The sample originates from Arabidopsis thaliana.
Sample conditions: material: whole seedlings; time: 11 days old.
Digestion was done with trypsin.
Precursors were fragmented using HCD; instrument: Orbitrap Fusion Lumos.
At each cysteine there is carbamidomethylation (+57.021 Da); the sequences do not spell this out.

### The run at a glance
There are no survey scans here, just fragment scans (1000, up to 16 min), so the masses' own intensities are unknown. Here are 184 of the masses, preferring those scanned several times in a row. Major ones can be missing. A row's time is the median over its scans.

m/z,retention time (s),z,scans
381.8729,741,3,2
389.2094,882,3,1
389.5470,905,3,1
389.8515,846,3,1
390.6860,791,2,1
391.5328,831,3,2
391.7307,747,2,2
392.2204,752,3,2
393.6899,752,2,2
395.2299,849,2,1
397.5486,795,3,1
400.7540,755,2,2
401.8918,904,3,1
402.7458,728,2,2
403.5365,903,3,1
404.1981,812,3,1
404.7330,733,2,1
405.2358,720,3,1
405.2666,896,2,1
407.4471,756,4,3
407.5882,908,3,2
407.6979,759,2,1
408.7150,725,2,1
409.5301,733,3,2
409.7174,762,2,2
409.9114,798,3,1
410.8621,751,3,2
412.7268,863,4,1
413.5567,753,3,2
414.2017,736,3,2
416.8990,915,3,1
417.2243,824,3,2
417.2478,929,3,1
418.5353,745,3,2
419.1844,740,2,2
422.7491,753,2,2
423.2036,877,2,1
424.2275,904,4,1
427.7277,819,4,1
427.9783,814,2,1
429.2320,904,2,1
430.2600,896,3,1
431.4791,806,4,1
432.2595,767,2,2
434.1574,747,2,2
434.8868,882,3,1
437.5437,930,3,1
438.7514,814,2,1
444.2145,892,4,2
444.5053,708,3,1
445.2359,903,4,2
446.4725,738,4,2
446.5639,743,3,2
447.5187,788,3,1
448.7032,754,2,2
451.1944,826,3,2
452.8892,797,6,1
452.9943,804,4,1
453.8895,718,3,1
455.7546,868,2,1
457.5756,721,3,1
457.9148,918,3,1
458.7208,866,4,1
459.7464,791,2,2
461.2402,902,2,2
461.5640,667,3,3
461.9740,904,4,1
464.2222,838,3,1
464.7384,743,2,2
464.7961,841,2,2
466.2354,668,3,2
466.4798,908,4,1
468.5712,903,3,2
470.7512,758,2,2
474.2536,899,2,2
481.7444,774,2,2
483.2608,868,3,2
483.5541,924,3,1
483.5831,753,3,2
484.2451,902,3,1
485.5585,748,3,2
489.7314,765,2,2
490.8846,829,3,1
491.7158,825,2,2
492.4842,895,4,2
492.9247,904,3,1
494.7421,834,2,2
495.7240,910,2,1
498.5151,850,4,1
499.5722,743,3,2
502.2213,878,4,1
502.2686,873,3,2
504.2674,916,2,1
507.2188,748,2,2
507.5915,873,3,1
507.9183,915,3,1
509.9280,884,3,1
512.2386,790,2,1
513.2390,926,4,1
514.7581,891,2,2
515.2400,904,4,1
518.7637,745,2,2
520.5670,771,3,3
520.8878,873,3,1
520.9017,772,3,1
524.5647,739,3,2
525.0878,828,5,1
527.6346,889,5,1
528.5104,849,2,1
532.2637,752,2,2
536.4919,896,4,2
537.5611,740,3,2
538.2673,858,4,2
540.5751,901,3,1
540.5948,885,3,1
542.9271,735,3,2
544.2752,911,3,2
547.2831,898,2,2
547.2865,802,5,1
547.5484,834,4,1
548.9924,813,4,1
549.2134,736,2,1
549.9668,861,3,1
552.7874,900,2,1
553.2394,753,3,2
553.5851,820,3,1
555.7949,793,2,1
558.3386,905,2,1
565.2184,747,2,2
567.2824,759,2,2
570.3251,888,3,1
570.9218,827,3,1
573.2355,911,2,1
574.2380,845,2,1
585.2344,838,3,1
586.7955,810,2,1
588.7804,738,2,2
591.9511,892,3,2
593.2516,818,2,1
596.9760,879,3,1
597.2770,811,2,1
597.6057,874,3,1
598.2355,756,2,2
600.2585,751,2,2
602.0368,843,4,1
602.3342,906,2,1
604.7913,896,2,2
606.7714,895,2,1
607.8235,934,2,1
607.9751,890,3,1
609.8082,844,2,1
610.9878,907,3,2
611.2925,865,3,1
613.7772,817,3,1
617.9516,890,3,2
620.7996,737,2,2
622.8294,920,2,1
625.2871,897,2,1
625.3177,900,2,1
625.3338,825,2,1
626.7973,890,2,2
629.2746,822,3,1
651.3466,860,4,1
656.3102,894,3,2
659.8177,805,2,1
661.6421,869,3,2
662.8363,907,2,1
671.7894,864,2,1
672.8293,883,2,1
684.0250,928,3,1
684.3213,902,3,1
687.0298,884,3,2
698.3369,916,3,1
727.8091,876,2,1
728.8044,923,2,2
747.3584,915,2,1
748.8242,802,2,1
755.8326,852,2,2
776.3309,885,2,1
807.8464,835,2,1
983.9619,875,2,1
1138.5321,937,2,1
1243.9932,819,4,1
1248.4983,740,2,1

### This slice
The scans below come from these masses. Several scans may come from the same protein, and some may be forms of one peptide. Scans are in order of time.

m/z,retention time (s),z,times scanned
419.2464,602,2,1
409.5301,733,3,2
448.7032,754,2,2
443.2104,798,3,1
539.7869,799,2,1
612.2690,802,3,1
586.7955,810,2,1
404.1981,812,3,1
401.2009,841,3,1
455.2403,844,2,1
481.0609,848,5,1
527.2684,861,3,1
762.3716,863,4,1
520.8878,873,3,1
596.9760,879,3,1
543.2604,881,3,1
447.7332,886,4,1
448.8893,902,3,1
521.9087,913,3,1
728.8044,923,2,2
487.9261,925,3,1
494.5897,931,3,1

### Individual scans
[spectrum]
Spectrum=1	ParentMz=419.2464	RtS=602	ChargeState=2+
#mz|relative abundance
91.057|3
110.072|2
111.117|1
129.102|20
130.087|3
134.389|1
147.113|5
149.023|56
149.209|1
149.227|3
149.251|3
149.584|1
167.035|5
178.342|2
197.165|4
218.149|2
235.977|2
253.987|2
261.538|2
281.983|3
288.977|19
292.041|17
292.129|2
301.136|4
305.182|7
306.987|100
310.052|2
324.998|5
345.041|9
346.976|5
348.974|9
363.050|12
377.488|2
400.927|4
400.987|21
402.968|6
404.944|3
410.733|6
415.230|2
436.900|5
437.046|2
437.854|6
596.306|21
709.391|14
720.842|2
Proposed sequence: KIYQSAK
Conf.: 0.90
From: 2S seed storage protein 3 (AT2S3, P15459)
Matched peaks: y5 at 596.306, y1-H2O at 129.102, y6 at 709.391, y3 at 305.182, precursor-NH3(2+) at 410.733, y1 at 147.113, y1-NH3 at 130.087, y4-H2O at 415.230, y2 at 218.149

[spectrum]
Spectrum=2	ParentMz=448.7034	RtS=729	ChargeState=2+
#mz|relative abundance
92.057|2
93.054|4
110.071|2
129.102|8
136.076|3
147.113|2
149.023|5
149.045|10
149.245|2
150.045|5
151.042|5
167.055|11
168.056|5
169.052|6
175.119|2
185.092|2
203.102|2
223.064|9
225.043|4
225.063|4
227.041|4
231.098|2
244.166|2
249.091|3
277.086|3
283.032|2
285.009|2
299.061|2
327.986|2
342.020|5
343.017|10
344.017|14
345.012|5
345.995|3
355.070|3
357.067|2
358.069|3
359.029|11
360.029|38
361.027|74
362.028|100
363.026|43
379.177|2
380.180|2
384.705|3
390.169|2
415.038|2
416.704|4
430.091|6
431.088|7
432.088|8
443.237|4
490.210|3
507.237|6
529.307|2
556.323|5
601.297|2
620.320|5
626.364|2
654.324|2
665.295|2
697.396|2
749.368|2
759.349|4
Proposed sequence: M[Oxidation]ELQM[Oxidation]GR
Conf.: 0.90
From: Cyclase-associated protein 1 (CAP1, O65902)
Matched peaks: y4 at 507.237, y5 at 620.320, y5-CH4SO at 556.323, precursor-CH4SO(2+) at 416.704, y4-CH4SO at 443.237, b2 at 277.086, y4-NH3 at 490.210, a2 at 249.091, y1 at 175.119, y3 at 379.177, b3 at 390.169, y6 at 749.368

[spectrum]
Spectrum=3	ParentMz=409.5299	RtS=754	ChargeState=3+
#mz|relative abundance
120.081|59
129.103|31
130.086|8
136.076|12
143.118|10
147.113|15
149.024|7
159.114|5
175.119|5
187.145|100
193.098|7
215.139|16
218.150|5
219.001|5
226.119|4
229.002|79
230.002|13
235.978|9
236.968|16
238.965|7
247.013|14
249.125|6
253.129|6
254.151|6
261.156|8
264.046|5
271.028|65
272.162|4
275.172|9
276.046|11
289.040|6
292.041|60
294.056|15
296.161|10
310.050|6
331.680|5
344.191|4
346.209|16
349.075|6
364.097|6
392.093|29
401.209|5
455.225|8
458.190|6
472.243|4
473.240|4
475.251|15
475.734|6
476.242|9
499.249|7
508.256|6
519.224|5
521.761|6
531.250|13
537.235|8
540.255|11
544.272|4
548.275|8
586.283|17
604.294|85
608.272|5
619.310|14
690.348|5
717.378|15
Proposed sequence: DAVYVAGQM[Oxidation]EK
Conf.: 0.90
From: Pentatricopeptide repeat-containing protein At4g26800 (At4g26800, Q9SZ20)
Matched peaks: y1-H2O at 129.103, y1 at 147.113, b6 at 619.310, imm(Y) at 136.076, b5 at 548.275, y1-NH3 at 130.086, y5 at 608.272, y5-CH4SO at 544.272

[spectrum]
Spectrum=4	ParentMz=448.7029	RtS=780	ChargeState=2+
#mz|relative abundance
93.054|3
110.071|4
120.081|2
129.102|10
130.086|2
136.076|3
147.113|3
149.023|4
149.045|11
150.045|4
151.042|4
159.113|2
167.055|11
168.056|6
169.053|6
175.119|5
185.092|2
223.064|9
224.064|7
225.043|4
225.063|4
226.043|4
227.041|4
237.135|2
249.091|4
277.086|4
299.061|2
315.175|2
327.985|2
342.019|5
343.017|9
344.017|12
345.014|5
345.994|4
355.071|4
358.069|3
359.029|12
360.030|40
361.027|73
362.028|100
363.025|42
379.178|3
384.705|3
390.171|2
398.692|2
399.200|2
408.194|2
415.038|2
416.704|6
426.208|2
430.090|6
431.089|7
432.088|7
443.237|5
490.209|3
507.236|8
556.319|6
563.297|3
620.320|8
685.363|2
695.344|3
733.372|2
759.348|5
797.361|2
The same precursor as scan 2. The peaks in common include that scan's b2, b3, y1, y3, y4 and y5.
Proposed sequence: M[Oxidation]ELQM[Oxidation]GR
Conf.: 0.90
From: Cyclase-associated protein 1 (CAP1, O65902)
Matched peaks: y5 at 620.320, y4 at 507.236, y5-CH4SO at 556.319, precursor-CH4SO(2+) at 416.704, y4-CH4SO at 443.237, y1 at 175.119, a2 at 249.091, b2 at 277.086, y3 at 379.178, y4-NH3 at 490.209, b3 at 390.171, y6-CH4SO at 685.363

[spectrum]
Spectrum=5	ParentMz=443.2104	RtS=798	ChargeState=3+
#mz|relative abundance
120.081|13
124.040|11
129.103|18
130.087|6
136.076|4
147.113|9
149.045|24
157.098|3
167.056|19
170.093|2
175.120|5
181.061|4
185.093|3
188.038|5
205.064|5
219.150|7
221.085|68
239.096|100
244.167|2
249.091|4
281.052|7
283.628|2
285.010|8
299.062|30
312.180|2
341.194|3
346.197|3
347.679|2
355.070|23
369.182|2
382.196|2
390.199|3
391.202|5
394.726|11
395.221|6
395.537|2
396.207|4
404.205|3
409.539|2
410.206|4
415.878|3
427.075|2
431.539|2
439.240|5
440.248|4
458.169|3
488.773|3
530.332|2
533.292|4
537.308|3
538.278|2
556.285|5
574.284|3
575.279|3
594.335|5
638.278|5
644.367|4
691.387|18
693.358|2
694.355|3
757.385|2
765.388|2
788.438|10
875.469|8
Proposed sequence: GM[Oxidation]TM[Oxidation]SPPGPHGVK
Conf.: 0.90
From: Aconitate hydratase 1 (ACO1, Q42560)
Matched peaks: y7 at 691.387, y1-H2O at 129.103, y8(2+) at 394.726, y8 at 788.438, y1 at 147.113, y9 at 875.469, y1-NH3 at 130.087, y6 at 594.335, b2 at 205.064, y7(2+) at 346.197, y5 at 537.308

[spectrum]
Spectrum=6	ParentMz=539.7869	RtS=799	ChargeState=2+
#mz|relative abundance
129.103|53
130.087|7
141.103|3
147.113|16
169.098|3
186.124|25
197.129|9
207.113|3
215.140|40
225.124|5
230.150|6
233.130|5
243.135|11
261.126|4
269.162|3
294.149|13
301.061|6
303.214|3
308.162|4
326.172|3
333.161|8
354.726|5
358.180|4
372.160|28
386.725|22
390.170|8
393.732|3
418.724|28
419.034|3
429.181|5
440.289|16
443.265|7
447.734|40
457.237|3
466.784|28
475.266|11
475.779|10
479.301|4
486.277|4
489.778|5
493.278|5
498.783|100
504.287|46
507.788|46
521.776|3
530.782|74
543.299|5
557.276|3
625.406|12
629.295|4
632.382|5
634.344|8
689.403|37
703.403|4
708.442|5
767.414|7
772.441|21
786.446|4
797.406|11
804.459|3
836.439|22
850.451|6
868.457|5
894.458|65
Proposed sequence: ELM[Oxidation]GKPLM[Oxidation]K
Conf.: 0.99
From: Elongation factor 2 (LOS1, Q9ASR1)
Matched peaks: precursor-H2O(2+) at 530.782, y1-H2O at 129.103, y4 at 504.287, precursor-CH4SO(2+) at 507.788, a2 at 215.140, y6 at 689.403, b3-H2O at 372.160, y7(2+) at 418.724, y7-CH4SO(2+) at 386.725, y7 at 836.439, y7-CH4SO at 772.441, y1 at 147.113, y4-CH4SO at 440.289, y2 at 294.149, y6-CH4SO at 625.406, b2 at 243.135, y8(2+) at 475.266, internal-M[Oxidation]GK at 333.161, b3 at 390.170, y8-CH4SO(2+) at 443.265, y1-NH3 at 130.087, b7-H2O at 767.414, y2-CH4SO at 230.150, b8-CH4SO at 868.457, b2-H2O at 225.124, b4-H2O at 429.181, y5 at 632.382, y4-H2O at 486.277, internal-PLM[Oxidation] at 358.180, b5-H2O at 557.276, b3-CH4SO at 326.172

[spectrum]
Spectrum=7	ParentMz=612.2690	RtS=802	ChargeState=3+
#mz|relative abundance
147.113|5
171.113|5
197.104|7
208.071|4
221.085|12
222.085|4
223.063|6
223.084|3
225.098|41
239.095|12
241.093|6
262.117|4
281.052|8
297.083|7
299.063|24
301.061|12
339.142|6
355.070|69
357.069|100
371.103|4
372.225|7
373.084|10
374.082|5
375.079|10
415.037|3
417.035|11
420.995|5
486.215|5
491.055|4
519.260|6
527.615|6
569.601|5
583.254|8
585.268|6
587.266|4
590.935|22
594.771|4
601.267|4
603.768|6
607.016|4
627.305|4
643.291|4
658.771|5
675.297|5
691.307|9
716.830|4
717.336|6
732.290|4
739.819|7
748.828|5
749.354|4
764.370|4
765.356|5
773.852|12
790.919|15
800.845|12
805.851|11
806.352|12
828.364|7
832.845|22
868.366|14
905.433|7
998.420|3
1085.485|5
Proposed sequence: SHNFTVSSM[Oxidation]HGDM[Oxidation]PQK
Conf.: 0.99
From: Eukaryotic initiation factor 4A-III homolog (EIF4A3, Q94A52)
Matched peaks: b2 at 225.098, precursor-CH4SO(3+) at 590.935, y14(2+) 13C at 806.352, y14-CH4SO(2+) at 773.852, y14(2+) at 805.851, y6 at 691.307, y15(3+) at 583.254, y7 at 828.364, y3 at 372.225, a2 at 197.104, y13-H2O(2+) at 739.819, b3 at 339.142, y13-CH4SO(2+) 13C at 717.336, y4 at 519.260, b4 at 486.215, y13(2+) at 748.828, y12(2+) at 675.297, b12(2+) at 658.771, y1 at 147.113, y13-CH4SO(2+) at 716.830, b13(2+) at 732.290, y7-CH4SO at 764.370

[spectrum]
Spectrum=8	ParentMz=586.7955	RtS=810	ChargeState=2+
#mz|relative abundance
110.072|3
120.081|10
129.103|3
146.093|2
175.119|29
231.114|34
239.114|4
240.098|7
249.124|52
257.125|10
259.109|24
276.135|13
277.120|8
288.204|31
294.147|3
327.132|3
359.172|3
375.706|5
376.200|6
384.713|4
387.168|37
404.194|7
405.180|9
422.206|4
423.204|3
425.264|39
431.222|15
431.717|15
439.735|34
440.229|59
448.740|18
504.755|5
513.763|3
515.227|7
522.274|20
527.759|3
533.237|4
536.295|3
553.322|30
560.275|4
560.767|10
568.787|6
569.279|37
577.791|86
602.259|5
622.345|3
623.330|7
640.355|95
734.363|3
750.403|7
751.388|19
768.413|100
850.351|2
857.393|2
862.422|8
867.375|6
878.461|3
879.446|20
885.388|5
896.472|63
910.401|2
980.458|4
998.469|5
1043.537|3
Proposed sequence: EFQQSQHLR
Conf.: 0.99
From: 2S seed storage protein 3 (AT2S3, P15459) (or a close relative)
Matched peaks: y6 at 768.413, y5 at 640.355, precursor-H2O(2+) at 577.791, y7 at 896.472, y7-NH3(2+) at 440.229, a2 at 249.124, y3 at 425.264, b3-H2O at 387.168, y7-H2O(2+) at 439.735, y2 at 288.204, y4 at 553.322, y1 at 175.119, b2-H2O at 259.109, y7-NH3 at 879.446, y8(2+) at 522.274, y6-NH3 at 751.388, y7(2+) at 448.740, internal-FQ at 276.135, internal-QQ at 257.125, imm(F) at 120.081, b3 at 405.180, b2 at 277.120, y5-NH3 at 623.330, internal-FQQ at 404.194, y6-H2O at 750.403, b4-H2O at 515.227, y6-NH3(2+) at 376.200, b7-H2O at 867.375, b5-H2O at 602.259, y6-H2O(2+) at 375.706, b8 at 998.469, b7 at 885.388, y6(2+) at 384.713, b8-H2O at 980.458, b4 at 533.237, y4-NH3 at 536.295, y7-H2O at 878.461, y8-NH3(2+) at 513.763, imm(H) at 110.072, y5-H2O at 622.345, y8 at 1043.537, a7 at 857.393

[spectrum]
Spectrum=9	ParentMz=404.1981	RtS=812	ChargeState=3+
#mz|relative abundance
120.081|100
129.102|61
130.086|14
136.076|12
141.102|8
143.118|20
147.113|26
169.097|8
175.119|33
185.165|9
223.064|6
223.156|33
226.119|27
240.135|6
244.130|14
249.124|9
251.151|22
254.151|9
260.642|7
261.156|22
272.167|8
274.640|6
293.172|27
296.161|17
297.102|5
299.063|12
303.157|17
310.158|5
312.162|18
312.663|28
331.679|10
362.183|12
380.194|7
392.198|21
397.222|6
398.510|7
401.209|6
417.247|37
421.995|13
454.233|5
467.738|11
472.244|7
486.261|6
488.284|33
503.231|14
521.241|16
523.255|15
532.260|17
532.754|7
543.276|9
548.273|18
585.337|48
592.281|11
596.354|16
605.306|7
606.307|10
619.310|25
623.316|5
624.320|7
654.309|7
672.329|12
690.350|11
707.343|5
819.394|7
Compared with scan 3, this peptide measures about 16.00 Da lighter. The peaks in common include that scan's b5, b6 and y1. Shifted by that mass: that scan's y5 to 592.281.
Proposed sequence: DAVYVAGQMEK
Conf.: 0.65
Other possibilities: something else (0.35)
From: Pentatricopeptide repeat-containing protein At4g26800 (At4g26800, Q9SZ20), if the peptide is right
Matched peaks: y1-H2O at 129.102, y1 at 147.113, b6 at 619.310, b5 at 548.273, y1-NH3 at 130.086, imm(Y) at 136.076, y5 at 592.281

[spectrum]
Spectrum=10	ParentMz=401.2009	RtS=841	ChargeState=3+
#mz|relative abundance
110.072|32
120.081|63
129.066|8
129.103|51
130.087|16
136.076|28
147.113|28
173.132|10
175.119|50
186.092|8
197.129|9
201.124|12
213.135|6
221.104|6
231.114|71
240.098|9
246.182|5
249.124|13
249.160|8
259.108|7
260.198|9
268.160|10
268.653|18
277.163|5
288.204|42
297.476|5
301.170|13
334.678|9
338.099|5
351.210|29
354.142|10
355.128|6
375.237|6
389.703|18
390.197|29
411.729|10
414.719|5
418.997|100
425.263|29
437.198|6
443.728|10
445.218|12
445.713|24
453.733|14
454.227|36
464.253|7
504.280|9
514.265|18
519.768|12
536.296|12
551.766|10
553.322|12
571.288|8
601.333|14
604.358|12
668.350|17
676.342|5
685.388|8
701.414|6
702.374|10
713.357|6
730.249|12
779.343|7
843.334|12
Proposed sequence: VSEHM[Oxidation]DNIIK
Conf.: 0.75
Other possibilities: EFQQDQHLR as its M+1 isotope (0.05); something else (0.20)
From: Cysteine--tRNA ligase 2, cytoplasmic (At5g38830, B3LFA4), if the peptide is right
Matched peaks under the best match: y1-H2O at 129.103, imm(H) at 110.072, y1 at 147.113, y1-NH3 at 130.087, y9-CH4SO(2+) at 519.768, y7-CH4SO(2+) at 411.729, y9(2+) at 551.766, y7(2+) at 443.728, y2 at 260.198, y6-CH4SO at 685.388

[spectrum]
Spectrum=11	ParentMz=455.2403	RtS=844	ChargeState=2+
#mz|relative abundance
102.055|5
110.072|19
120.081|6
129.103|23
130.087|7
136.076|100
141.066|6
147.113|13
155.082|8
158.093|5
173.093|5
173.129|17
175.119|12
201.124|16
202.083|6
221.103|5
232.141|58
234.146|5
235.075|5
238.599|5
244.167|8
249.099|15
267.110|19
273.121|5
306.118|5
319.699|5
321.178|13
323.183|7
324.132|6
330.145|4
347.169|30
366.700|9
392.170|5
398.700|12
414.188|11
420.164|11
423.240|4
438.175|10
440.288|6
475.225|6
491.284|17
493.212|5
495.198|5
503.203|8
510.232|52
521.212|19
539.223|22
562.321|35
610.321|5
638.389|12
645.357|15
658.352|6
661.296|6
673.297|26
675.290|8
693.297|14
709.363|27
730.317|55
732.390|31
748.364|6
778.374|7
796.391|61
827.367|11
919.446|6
Proposed sequence: ISM[Oxidation]AGLSSK
Conf.: 0.99
From: Aspartate aminotransferase, cytoplasmic isozyme 1 (ASP2, P46645) (or a close relative)
Matched peaks: y8 at 796.391, y6 at 562.321, y8-CH4SO at 732.390, y7 at 709.363, y1-H2O at 129.103, a2 at 173.129, y5 at 491.284, b2 at 201.124, y7-CH4SO at 645.357, y3 at 321.178, y1 at 147.113, y8(2+) at 398.700, y8-CH4SO(2+) at 366.700, y8-H2O at 778.374, y1-NH3 at 130.087, y2 at 234.146, precursor-CH4SO(2+) at 423.240

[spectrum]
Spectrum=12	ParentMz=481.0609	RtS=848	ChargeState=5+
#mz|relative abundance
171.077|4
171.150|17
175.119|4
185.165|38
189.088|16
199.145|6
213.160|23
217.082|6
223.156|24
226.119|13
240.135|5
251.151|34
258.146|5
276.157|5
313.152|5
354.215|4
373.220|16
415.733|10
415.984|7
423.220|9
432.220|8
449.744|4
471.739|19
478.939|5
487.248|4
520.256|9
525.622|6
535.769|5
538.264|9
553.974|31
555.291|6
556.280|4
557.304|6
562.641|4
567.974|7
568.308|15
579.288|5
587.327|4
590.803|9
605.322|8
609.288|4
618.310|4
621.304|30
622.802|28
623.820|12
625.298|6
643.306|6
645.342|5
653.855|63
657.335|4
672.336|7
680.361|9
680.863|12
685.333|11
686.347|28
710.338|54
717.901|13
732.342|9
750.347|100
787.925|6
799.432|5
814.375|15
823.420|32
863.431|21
Proposed sequence: VVDQNSVPQKPGAASSSHLRPAR
Conf.: 0.90
From: Expressed protein (At2g33845, Q8RYC3)
Matched peaks: y13(2+) at 653.855, y16(3+) at 553.974, a2 at 171.150, y11-NH3(2+) at 568.308, internal-PGA at 226.119, y14(2+) at 717.901, b5-H2O at 538.264, y12(2+) at 605.322, b6-H2O at 625.298, b6 at 643.306, b2 at 199.145, y14(3+) at 478.939, y13-NH3(2+) at 645.342, y1 at 175.119, b5 at 556.280, internal-PQK at 354.215

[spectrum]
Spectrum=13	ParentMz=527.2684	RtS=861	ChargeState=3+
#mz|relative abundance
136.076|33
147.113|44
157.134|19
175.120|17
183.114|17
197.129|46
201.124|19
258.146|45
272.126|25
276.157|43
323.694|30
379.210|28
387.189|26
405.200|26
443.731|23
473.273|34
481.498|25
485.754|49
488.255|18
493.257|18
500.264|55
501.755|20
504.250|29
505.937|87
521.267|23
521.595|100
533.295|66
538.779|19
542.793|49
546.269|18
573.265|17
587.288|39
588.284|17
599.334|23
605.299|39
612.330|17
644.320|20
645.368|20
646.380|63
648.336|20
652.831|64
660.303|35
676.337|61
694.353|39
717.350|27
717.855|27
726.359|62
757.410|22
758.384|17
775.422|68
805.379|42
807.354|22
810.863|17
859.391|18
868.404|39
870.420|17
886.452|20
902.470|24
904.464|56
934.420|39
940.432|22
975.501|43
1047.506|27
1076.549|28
Proposed sequence: KM[Oxidation]DLTAEELKEEK
Conf.: 0.99
From: Malate dehydrogenase 1, cytoplasmic (MDH1, P93819) (or a close relative)
Matched peaks: precursor-NH3(3+) at 521.595, precursor-CH4SO(3+) at 505.937, y6 at 775.422, y4 at 533.295, b11(2+) at 652.831, y5 at 646.380, y12(2+) at 726.359, b6 at 676.337, y7 at 904.464, y2-H2O at 258.146, y1 at 147.113, y8 at 975.501, y2 at 276.157, b7 at 805.379, y12-CH4SO(2+) at 694.353, b5 at 605.299, b8 at 934.420, b5-H2O at 587.288, y5(2+) at 323.694, b4 at 504.250, y6-H2O(2+) at 379.210, y9 at 1076.549, b12(2+) 13C at 717.855, b12(2+) at 717.350, b9 at 1047.506, y3-H2O at 387.189, y3 at 405.200, precursor-H2O(3+) at 521.267, y7-H2O(2+) at 443.731, y6-H2O at 757.410, y7-H2O at 886.452, a6 at 648.336, b11-NH3(2+) at 644.320, y9(2+) at 538.779, y8(2+) at 488.255, b8-CH4SO at 870.420

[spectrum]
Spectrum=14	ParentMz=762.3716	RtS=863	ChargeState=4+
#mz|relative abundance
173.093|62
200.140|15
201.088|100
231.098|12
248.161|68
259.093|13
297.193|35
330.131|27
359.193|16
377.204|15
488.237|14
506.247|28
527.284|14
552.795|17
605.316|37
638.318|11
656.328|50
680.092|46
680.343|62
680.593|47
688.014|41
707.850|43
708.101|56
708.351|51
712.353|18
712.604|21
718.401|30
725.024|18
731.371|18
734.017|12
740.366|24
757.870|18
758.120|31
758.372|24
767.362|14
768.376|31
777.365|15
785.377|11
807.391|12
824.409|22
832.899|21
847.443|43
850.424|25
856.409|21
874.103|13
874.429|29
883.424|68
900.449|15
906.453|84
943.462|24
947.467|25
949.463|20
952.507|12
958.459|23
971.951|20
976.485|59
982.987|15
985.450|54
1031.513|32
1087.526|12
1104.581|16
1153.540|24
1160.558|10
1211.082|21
Proposed sequence: unassigned

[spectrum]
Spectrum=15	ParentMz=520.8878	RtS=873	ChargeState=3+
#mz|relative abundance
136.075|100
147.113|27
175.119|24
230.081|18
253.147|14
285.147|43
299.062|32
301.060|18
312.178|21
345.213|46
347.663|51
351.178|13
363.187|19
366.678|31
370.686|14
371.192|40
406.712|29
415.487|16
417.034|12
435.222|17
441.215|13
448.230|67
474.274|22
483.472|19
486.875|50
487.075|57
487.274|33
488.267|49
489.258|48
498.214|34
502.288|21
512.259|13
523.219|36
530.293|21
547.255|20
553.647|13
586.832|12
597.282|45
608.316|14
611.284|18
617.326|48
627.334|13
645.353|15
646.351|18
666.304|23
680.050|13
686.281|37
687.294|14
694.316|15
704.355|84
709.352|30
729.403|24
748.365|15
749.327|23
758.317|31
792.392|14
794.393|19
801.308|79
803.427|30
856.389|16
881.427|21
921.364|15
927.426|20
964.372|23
Proposed sequence: VNHM[Oxidation]VYDYCTDK
Conf.: 0.99
From: Probable xyloglucan endotransglucosylase/hydrolase protein 7 (XTH7, Q8LER3)
Matched peaks: imm(Y) at 136.075, y6 at 801.308, b5 at 597.282, y5 at 686.281, y4 at 523.219, b4 at 498.214, y1 at 147.113, y7 at 964.372, y3 at 363.187, b3 at 351.178

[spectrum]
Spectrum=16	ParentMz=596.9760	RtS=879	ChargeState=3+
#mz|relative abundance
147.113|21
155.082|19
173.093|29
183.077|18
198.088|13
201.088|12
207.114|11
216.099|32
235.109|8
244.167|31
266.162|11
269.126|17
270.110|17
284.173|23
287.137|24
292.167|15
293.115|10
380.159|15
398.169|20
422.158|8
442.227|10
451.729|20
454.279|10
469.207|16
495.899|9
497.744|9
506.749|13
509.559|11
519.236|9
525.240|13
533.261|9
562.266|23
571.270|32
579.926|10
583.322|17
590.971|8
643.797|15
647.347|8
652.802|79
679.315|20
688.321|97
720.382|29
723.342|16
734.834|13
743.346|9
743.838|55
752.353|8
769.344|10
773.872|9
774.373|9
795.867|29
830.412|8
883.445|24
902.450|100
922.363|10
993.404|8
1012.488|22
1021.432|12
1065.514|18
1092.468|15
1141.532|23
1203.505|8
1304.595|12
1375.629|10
Proposed sequence: KLTPETATHYHFTNK as its M+1 isotope
Conf.: 0.50
Other possibilities: something else (0.50)
From: transaldolase (At1g12230, F4IC59), if the peptide is right
Matched peaks: y3-NH3(2+) at 173.093, y1 at 147.113, y12(2+) at 723.342, y13(2+) 13C at 774.373, y13(2+) at 773.872, precursor-NH3(3+) at 590.971, y14(2+) at 830.412

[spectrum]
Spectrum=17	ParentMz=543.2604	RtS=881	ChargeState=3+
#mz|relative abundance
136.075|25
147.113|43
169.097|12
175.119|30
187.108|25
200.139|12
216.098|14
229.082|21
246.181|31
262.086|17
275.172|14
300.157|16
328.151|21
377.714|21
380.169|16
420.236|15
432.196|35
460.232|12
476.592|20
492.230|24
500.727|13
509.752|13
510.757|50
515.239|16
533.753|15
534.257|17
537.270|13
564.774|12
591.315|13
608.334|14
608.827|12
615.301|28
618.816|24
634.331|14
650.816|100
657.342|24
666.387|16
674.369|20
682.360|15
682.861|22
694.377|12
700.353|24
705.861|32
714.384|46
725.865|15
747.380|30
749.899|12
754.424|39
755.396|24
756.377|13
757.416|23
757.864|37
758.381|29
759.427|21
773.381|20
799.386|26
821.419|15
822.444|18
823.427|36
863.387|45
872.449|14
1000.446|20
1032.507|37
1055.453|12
Proposed sequence: [Acetyl]-ADVATKHPM[Oxidation]EDEVK
Conf.: 0.99
From: MLP-like protein 28 (MLP28, Q9SSK9)
Matched peaks: y11(2+) at 650.816, y7 at 863.387, y1 at 147.113, y13(2+) at 757.864, y7(2+) at 432.196, y2 at 246.181, b7-H2O at 747.380, y10(2+) at 615.301, y7-CH4SO at 799.386, y11-CH4SO(2+) at 618.816, y12(2+) at 700.353, b3 at 328.151, b2 at 229.082, y8 at 1000.446, a3 at 300.157, y13-CH4SO(2+) at 725.865, y8(2+) at 500.727, y9(2+) at 564.774

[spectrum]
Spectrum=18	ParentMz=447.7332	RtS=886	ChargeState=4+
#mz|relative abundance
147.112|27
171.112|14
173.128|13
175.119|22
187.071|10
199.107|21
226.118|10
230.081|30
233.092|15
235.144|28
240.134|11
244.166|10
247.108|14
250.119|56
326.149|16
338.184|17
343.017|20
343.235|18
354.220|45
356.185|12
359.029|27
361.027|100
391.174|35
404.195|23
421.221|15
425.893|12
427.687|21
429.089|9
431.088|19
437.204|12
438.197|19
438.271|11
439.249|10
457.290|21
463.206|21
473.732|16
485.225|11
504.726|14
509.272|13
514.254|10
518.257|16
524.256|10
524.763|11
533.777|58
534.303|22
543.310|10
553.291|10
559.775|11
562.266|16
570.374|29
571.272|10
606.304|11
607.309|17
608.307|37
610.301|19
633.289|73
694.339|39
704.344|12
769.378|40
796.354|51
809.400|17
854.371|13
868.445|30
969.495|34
Proposed sequence: KLTPETATHYHFTNK
Conf.: 0.90
From: transaldolase (At1g12230, F4IC59)
Matched peaks: y1 at 147.112, y10(2+) at 610.301, b3 at 343.235, y6 at 809.400, y7(2+) at 473.732, y4 at 509.272, y9(2+) at 559.775, y8(2+) at 524.256

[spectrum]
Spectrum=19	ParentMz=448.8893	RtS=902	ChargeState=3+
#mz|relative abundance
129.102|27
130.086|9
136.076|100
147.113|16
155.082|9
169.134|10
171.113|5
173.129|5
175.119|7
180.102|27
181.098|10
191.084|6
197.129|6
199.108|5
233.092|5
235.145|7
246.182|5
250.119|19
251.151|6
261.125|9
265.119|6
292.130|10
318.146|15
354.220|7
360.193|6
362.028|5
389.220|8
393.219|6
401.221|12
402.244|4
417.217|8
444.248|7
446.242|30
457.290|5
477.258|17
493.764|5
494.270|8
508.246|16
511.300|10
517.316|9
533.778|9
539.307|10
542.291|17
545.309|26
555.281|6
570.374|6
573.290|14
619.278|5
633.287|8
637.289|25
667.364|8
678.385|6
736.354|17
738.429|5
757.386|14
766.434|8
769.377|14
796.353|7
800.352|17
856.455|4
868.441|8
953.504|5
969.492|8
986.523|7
Proposed sequence: KGPYVYEDM[Oxidation]VK
Conf.: 0.99
From: Porphobilinogen deaminase, chloroplastic (HEMC, Q43316)
Matched peaks: imm(Y) at 136.076, b4 at 446.242, y1-H2O at 129.102, b5 at 545.309, y5 at 637.289, y6 at 800.352, y6-CH4SO at 736.354, y1 at 147.113, y4 at 508.246, internal-GPY at 318.146, y5-CH4SO at 573.290, y1-NH3 at 130.086, a5 at 517.316, internal-GPYV at 417.217, y4-CH4SO at 444.248, internal-PYV at 360.193, y3 at 393.219, y5-H2O at 619.278, y2 at 246.182

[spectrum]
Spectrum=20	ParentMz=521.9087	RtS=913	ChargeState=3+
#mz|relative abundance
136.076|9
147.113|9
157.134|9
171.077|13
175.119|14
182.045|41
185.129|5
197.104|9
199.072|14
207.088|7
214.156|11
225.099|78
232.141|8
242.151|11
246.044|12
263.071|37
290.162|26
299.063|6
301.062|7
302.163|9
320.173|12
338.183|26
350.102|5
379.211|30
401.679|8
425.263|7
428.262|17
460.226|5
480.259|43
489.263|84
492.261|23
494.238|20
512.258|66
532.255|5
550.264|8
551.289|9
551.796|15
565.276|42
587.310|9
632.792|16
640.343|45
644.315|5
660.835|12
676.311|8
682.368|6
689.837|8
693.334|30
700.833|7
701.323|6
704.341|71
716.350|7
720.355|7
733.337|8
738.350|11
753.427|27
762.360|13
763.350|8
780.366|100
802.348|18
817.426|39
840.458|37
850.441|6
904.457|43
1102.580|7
Proposed sequence: VCNM[Oxidation]LTM[Oxidation]QELHR
Conf.: 0.90
From: Protochlorophyllide reductase C, chloroplastic (PORC, O48741)
Matched peaks: y1 at 175.119, y3 at 425.263, y5 at 682.368

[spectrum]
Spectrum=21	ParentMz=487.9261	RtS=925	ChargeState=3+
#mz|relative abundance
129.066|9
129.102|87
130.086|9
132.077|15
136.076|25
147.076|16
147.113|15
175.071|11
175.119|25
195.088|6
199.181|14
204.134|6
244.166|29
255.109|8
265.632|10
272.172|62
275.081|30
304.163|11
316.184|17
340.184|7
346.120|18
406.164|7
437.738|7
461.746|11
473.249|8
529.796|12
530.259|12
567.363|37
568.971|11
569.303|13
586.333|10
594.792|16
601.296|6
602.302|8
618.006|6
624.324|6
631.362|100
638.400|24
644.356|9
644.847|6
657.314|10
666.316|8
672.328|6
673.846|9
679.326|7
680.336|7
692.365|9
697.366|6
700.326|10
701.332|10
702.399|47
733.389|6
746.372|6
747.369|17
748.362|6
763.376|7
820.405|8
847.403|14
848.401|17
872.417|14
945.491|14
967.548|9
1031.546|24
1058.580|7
Proposed sequence: SSGAKPEISM[Oxidation]TIPK
Conf.: 0.90
From: AT5G05960 protein (At5g05960, Q9FI90)
Matched peaks: y1-H2O at 129.102, y2 at 244.166, y9 at 1031.546, a2 at 147.076, y1 at 147.113, b2 at 175.071, b7 at 657.314, y9-CH4SO at 967.548, y1-NH3 at 130.086, y6 at 692.365, y12(2+) at 644.356, b12-NH3(2+) at 601.296

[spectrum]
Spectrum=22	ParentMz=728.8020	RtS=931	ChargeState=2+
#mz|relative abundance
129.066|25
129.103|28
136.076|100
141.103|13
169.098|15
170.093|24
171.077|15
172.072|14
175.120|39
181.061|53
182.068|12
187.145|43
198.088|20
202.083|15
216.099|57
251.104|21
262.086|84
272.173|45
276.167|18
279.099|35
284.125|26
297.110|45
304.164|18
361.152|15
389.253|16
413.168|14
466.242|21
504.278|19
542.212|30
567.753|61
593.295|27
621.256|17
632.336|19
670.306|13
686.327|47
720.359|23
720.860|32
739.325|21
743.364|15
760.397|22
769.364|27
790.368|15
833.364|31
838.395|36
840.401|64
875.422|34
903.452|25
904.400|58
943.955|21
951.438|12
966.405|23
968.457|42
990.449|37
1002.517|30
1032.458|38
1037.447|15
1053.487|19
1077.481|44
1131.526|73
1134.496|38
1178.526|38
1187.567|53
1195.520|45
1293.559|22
Proposed sequence: NM[Oxidation]YQAM[Oxidation]GYYQR
Conf.: 0.99
From: Tryptophan--tRNA ligase, chloroplastic/mitochondrial (OVA4, Q8RXE9)
Matched peaks: imm(Y) at 136.076, b2 at 262.086, y9-CH4SO at 1131.526, y7-CH4SO at 840.401, y7 at 904.400, y5 at 686.327, y9 at 1195.520, y8-CH4SO at 968.457, y1 at 175.120, y8 at 1032.458, y6 at 833.364, y6-CH4SO at 769.364, y3 at 466.242, b2-CH4SO at 198.088, b3-CH4SO at 361.152

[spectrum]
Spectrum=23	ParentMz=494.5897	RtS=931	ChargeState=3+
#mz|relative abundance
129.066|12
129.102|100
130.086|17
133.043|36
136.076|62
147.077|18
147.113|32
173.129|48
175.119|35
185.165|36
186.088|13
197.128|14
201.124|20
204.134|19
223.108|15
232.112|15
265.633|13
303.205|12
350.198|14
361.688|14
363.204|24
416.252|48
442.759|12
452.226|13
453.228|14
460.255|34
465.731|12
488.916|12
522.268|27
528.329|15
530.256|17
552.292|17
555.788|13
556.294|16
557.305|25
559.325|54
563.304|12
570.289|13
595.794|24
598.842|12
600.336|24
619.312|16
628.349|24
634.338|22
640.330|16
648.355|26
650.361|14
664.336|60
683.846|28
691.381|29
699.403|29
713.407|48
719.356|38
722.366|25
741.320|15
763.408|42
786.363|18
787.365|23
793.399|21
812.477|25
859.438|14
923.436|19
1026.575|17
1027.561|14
Proposed sequence: KYAPVCVTM[Oxidation]PTAK
Conf.: 0.99
From: Photosystem II 5 kDa protein, chloroplastic (AXX17_At1g45600, A0A178WMH6)
Matched peaks: y1-H2O at 129.102, imm(Y) at 136.076, y6 at 664.336, b5 at 559.325, y4 at 416.252, y7 at 763.408, b6 at 719.356, imm(C(cam)) at 133.043, b4 at 460.255, y1 at 147.113, y7-CH4SO at 699.403, y6-CH4SO at 600.336, b3 at 363.204, y2-NH3 at 201.124, y8 at 923.436, y1-NH3 at 130.086, y8-CH4SO at 859.438, precursor-NH3(3+) at 488.916

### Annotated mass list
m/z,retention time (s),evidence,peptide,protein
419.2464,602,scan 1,KIYQSAK,AT2S3
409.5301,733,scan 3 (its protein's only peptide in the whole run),DAVYVAGQM[Oxidation]EK,At4g26800 (rests on one peptide)
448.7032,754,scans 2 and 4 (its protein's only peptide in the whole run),M[Oxidation]ELQM[Oxidation]GR,CAP1 (rests on one peptide)
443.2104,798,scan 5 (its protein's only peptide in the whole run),GM[Oxidation]TM[Oxidation]SPPGPHGVK,ACO1 (rests on one peptide)
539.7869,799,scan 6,ELM[Oxidation]GKPLM[Oxidation]K,LOS1
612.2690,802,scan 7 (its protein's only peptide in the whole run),SHNFTVSSM[Oxidation]HGDM[Oxidation]PQK,EIF4A3 (rests on one peptide)
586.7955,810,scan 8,EFQQSQHLR,AT2S3 (or a close relative)
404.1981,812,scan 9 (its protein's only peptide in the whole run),DAVYVAGQMEK (uncertain),"At4g26800, if the peptide is right (rests on one peptide)"
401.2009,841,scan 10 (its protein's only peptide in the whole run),VSEHM[Oxidation]DNIIK (uncertain),"At5g38830, if the peptide is right (rests on one peptide)"
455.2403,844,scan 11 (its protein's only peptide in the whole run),ISM[Oxidation]AGLSSK,ASP2 (or a close relative) (rests on one peptide)
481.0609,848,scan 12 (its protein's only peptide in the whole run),VVDQNSVPQKPGAASSSHLRPAR,Expressed protein (Q8RYC3) (rests on one peptide)
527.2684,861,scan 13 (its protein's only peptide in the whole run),KM[Oxidation]DLTAEELKEEK,MDH1 (or a close relative) (rests on one peptide)
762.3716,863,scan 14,no label,-
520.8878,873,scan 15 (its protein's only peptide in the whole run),VNHM[Oxidation]VYDYCTDK,XTH7 (rests on one peptide)
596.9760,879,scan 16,KLTPETATHYHFTNK as its M+1 isotope (uncertain),"transaldolase (F4IC59), if the peptide is right"
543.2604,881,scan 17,[Acetyl]-ADVATKHPM[Oxidation]EDEVK,MLP28
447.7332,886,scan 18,KLTPETATHYHFTNK,transaldolase (F4IC59)
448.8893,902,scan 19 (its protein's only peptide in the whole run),KGPYVYEDM[Oxidation]VK,HEMC (rests on one peptide)
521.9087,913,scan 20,VCNM[Oxidation]LTM[Oxidation]QELHR,PORC
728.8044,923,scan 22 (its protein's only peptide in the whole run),NM[Oxidation]YQAM[Oxidation]GYYQR,OVA4 (rests on one peptide)
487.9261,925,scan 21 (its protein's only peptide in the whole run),SSGAKPEISM[Oxidation]TIPK,AT5G05960 protein (Q9FI90) (rests on one peptide)
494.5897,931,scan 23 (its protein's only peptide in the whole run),KYAPVCVTM[Oxidation]PTAK,"Photosystem II 5 kDa protein, chloroplastic (A0A178WMH6) (rests on one peptide)"

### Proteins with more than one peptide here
- Scans 1 and 8: 2 peptides of 2S seed storage protein 3 (AT2S3, P15459). These scans cover residues 48-56 and 131-137 of its 164 residues. 1 of the peptides could also come from a close relative.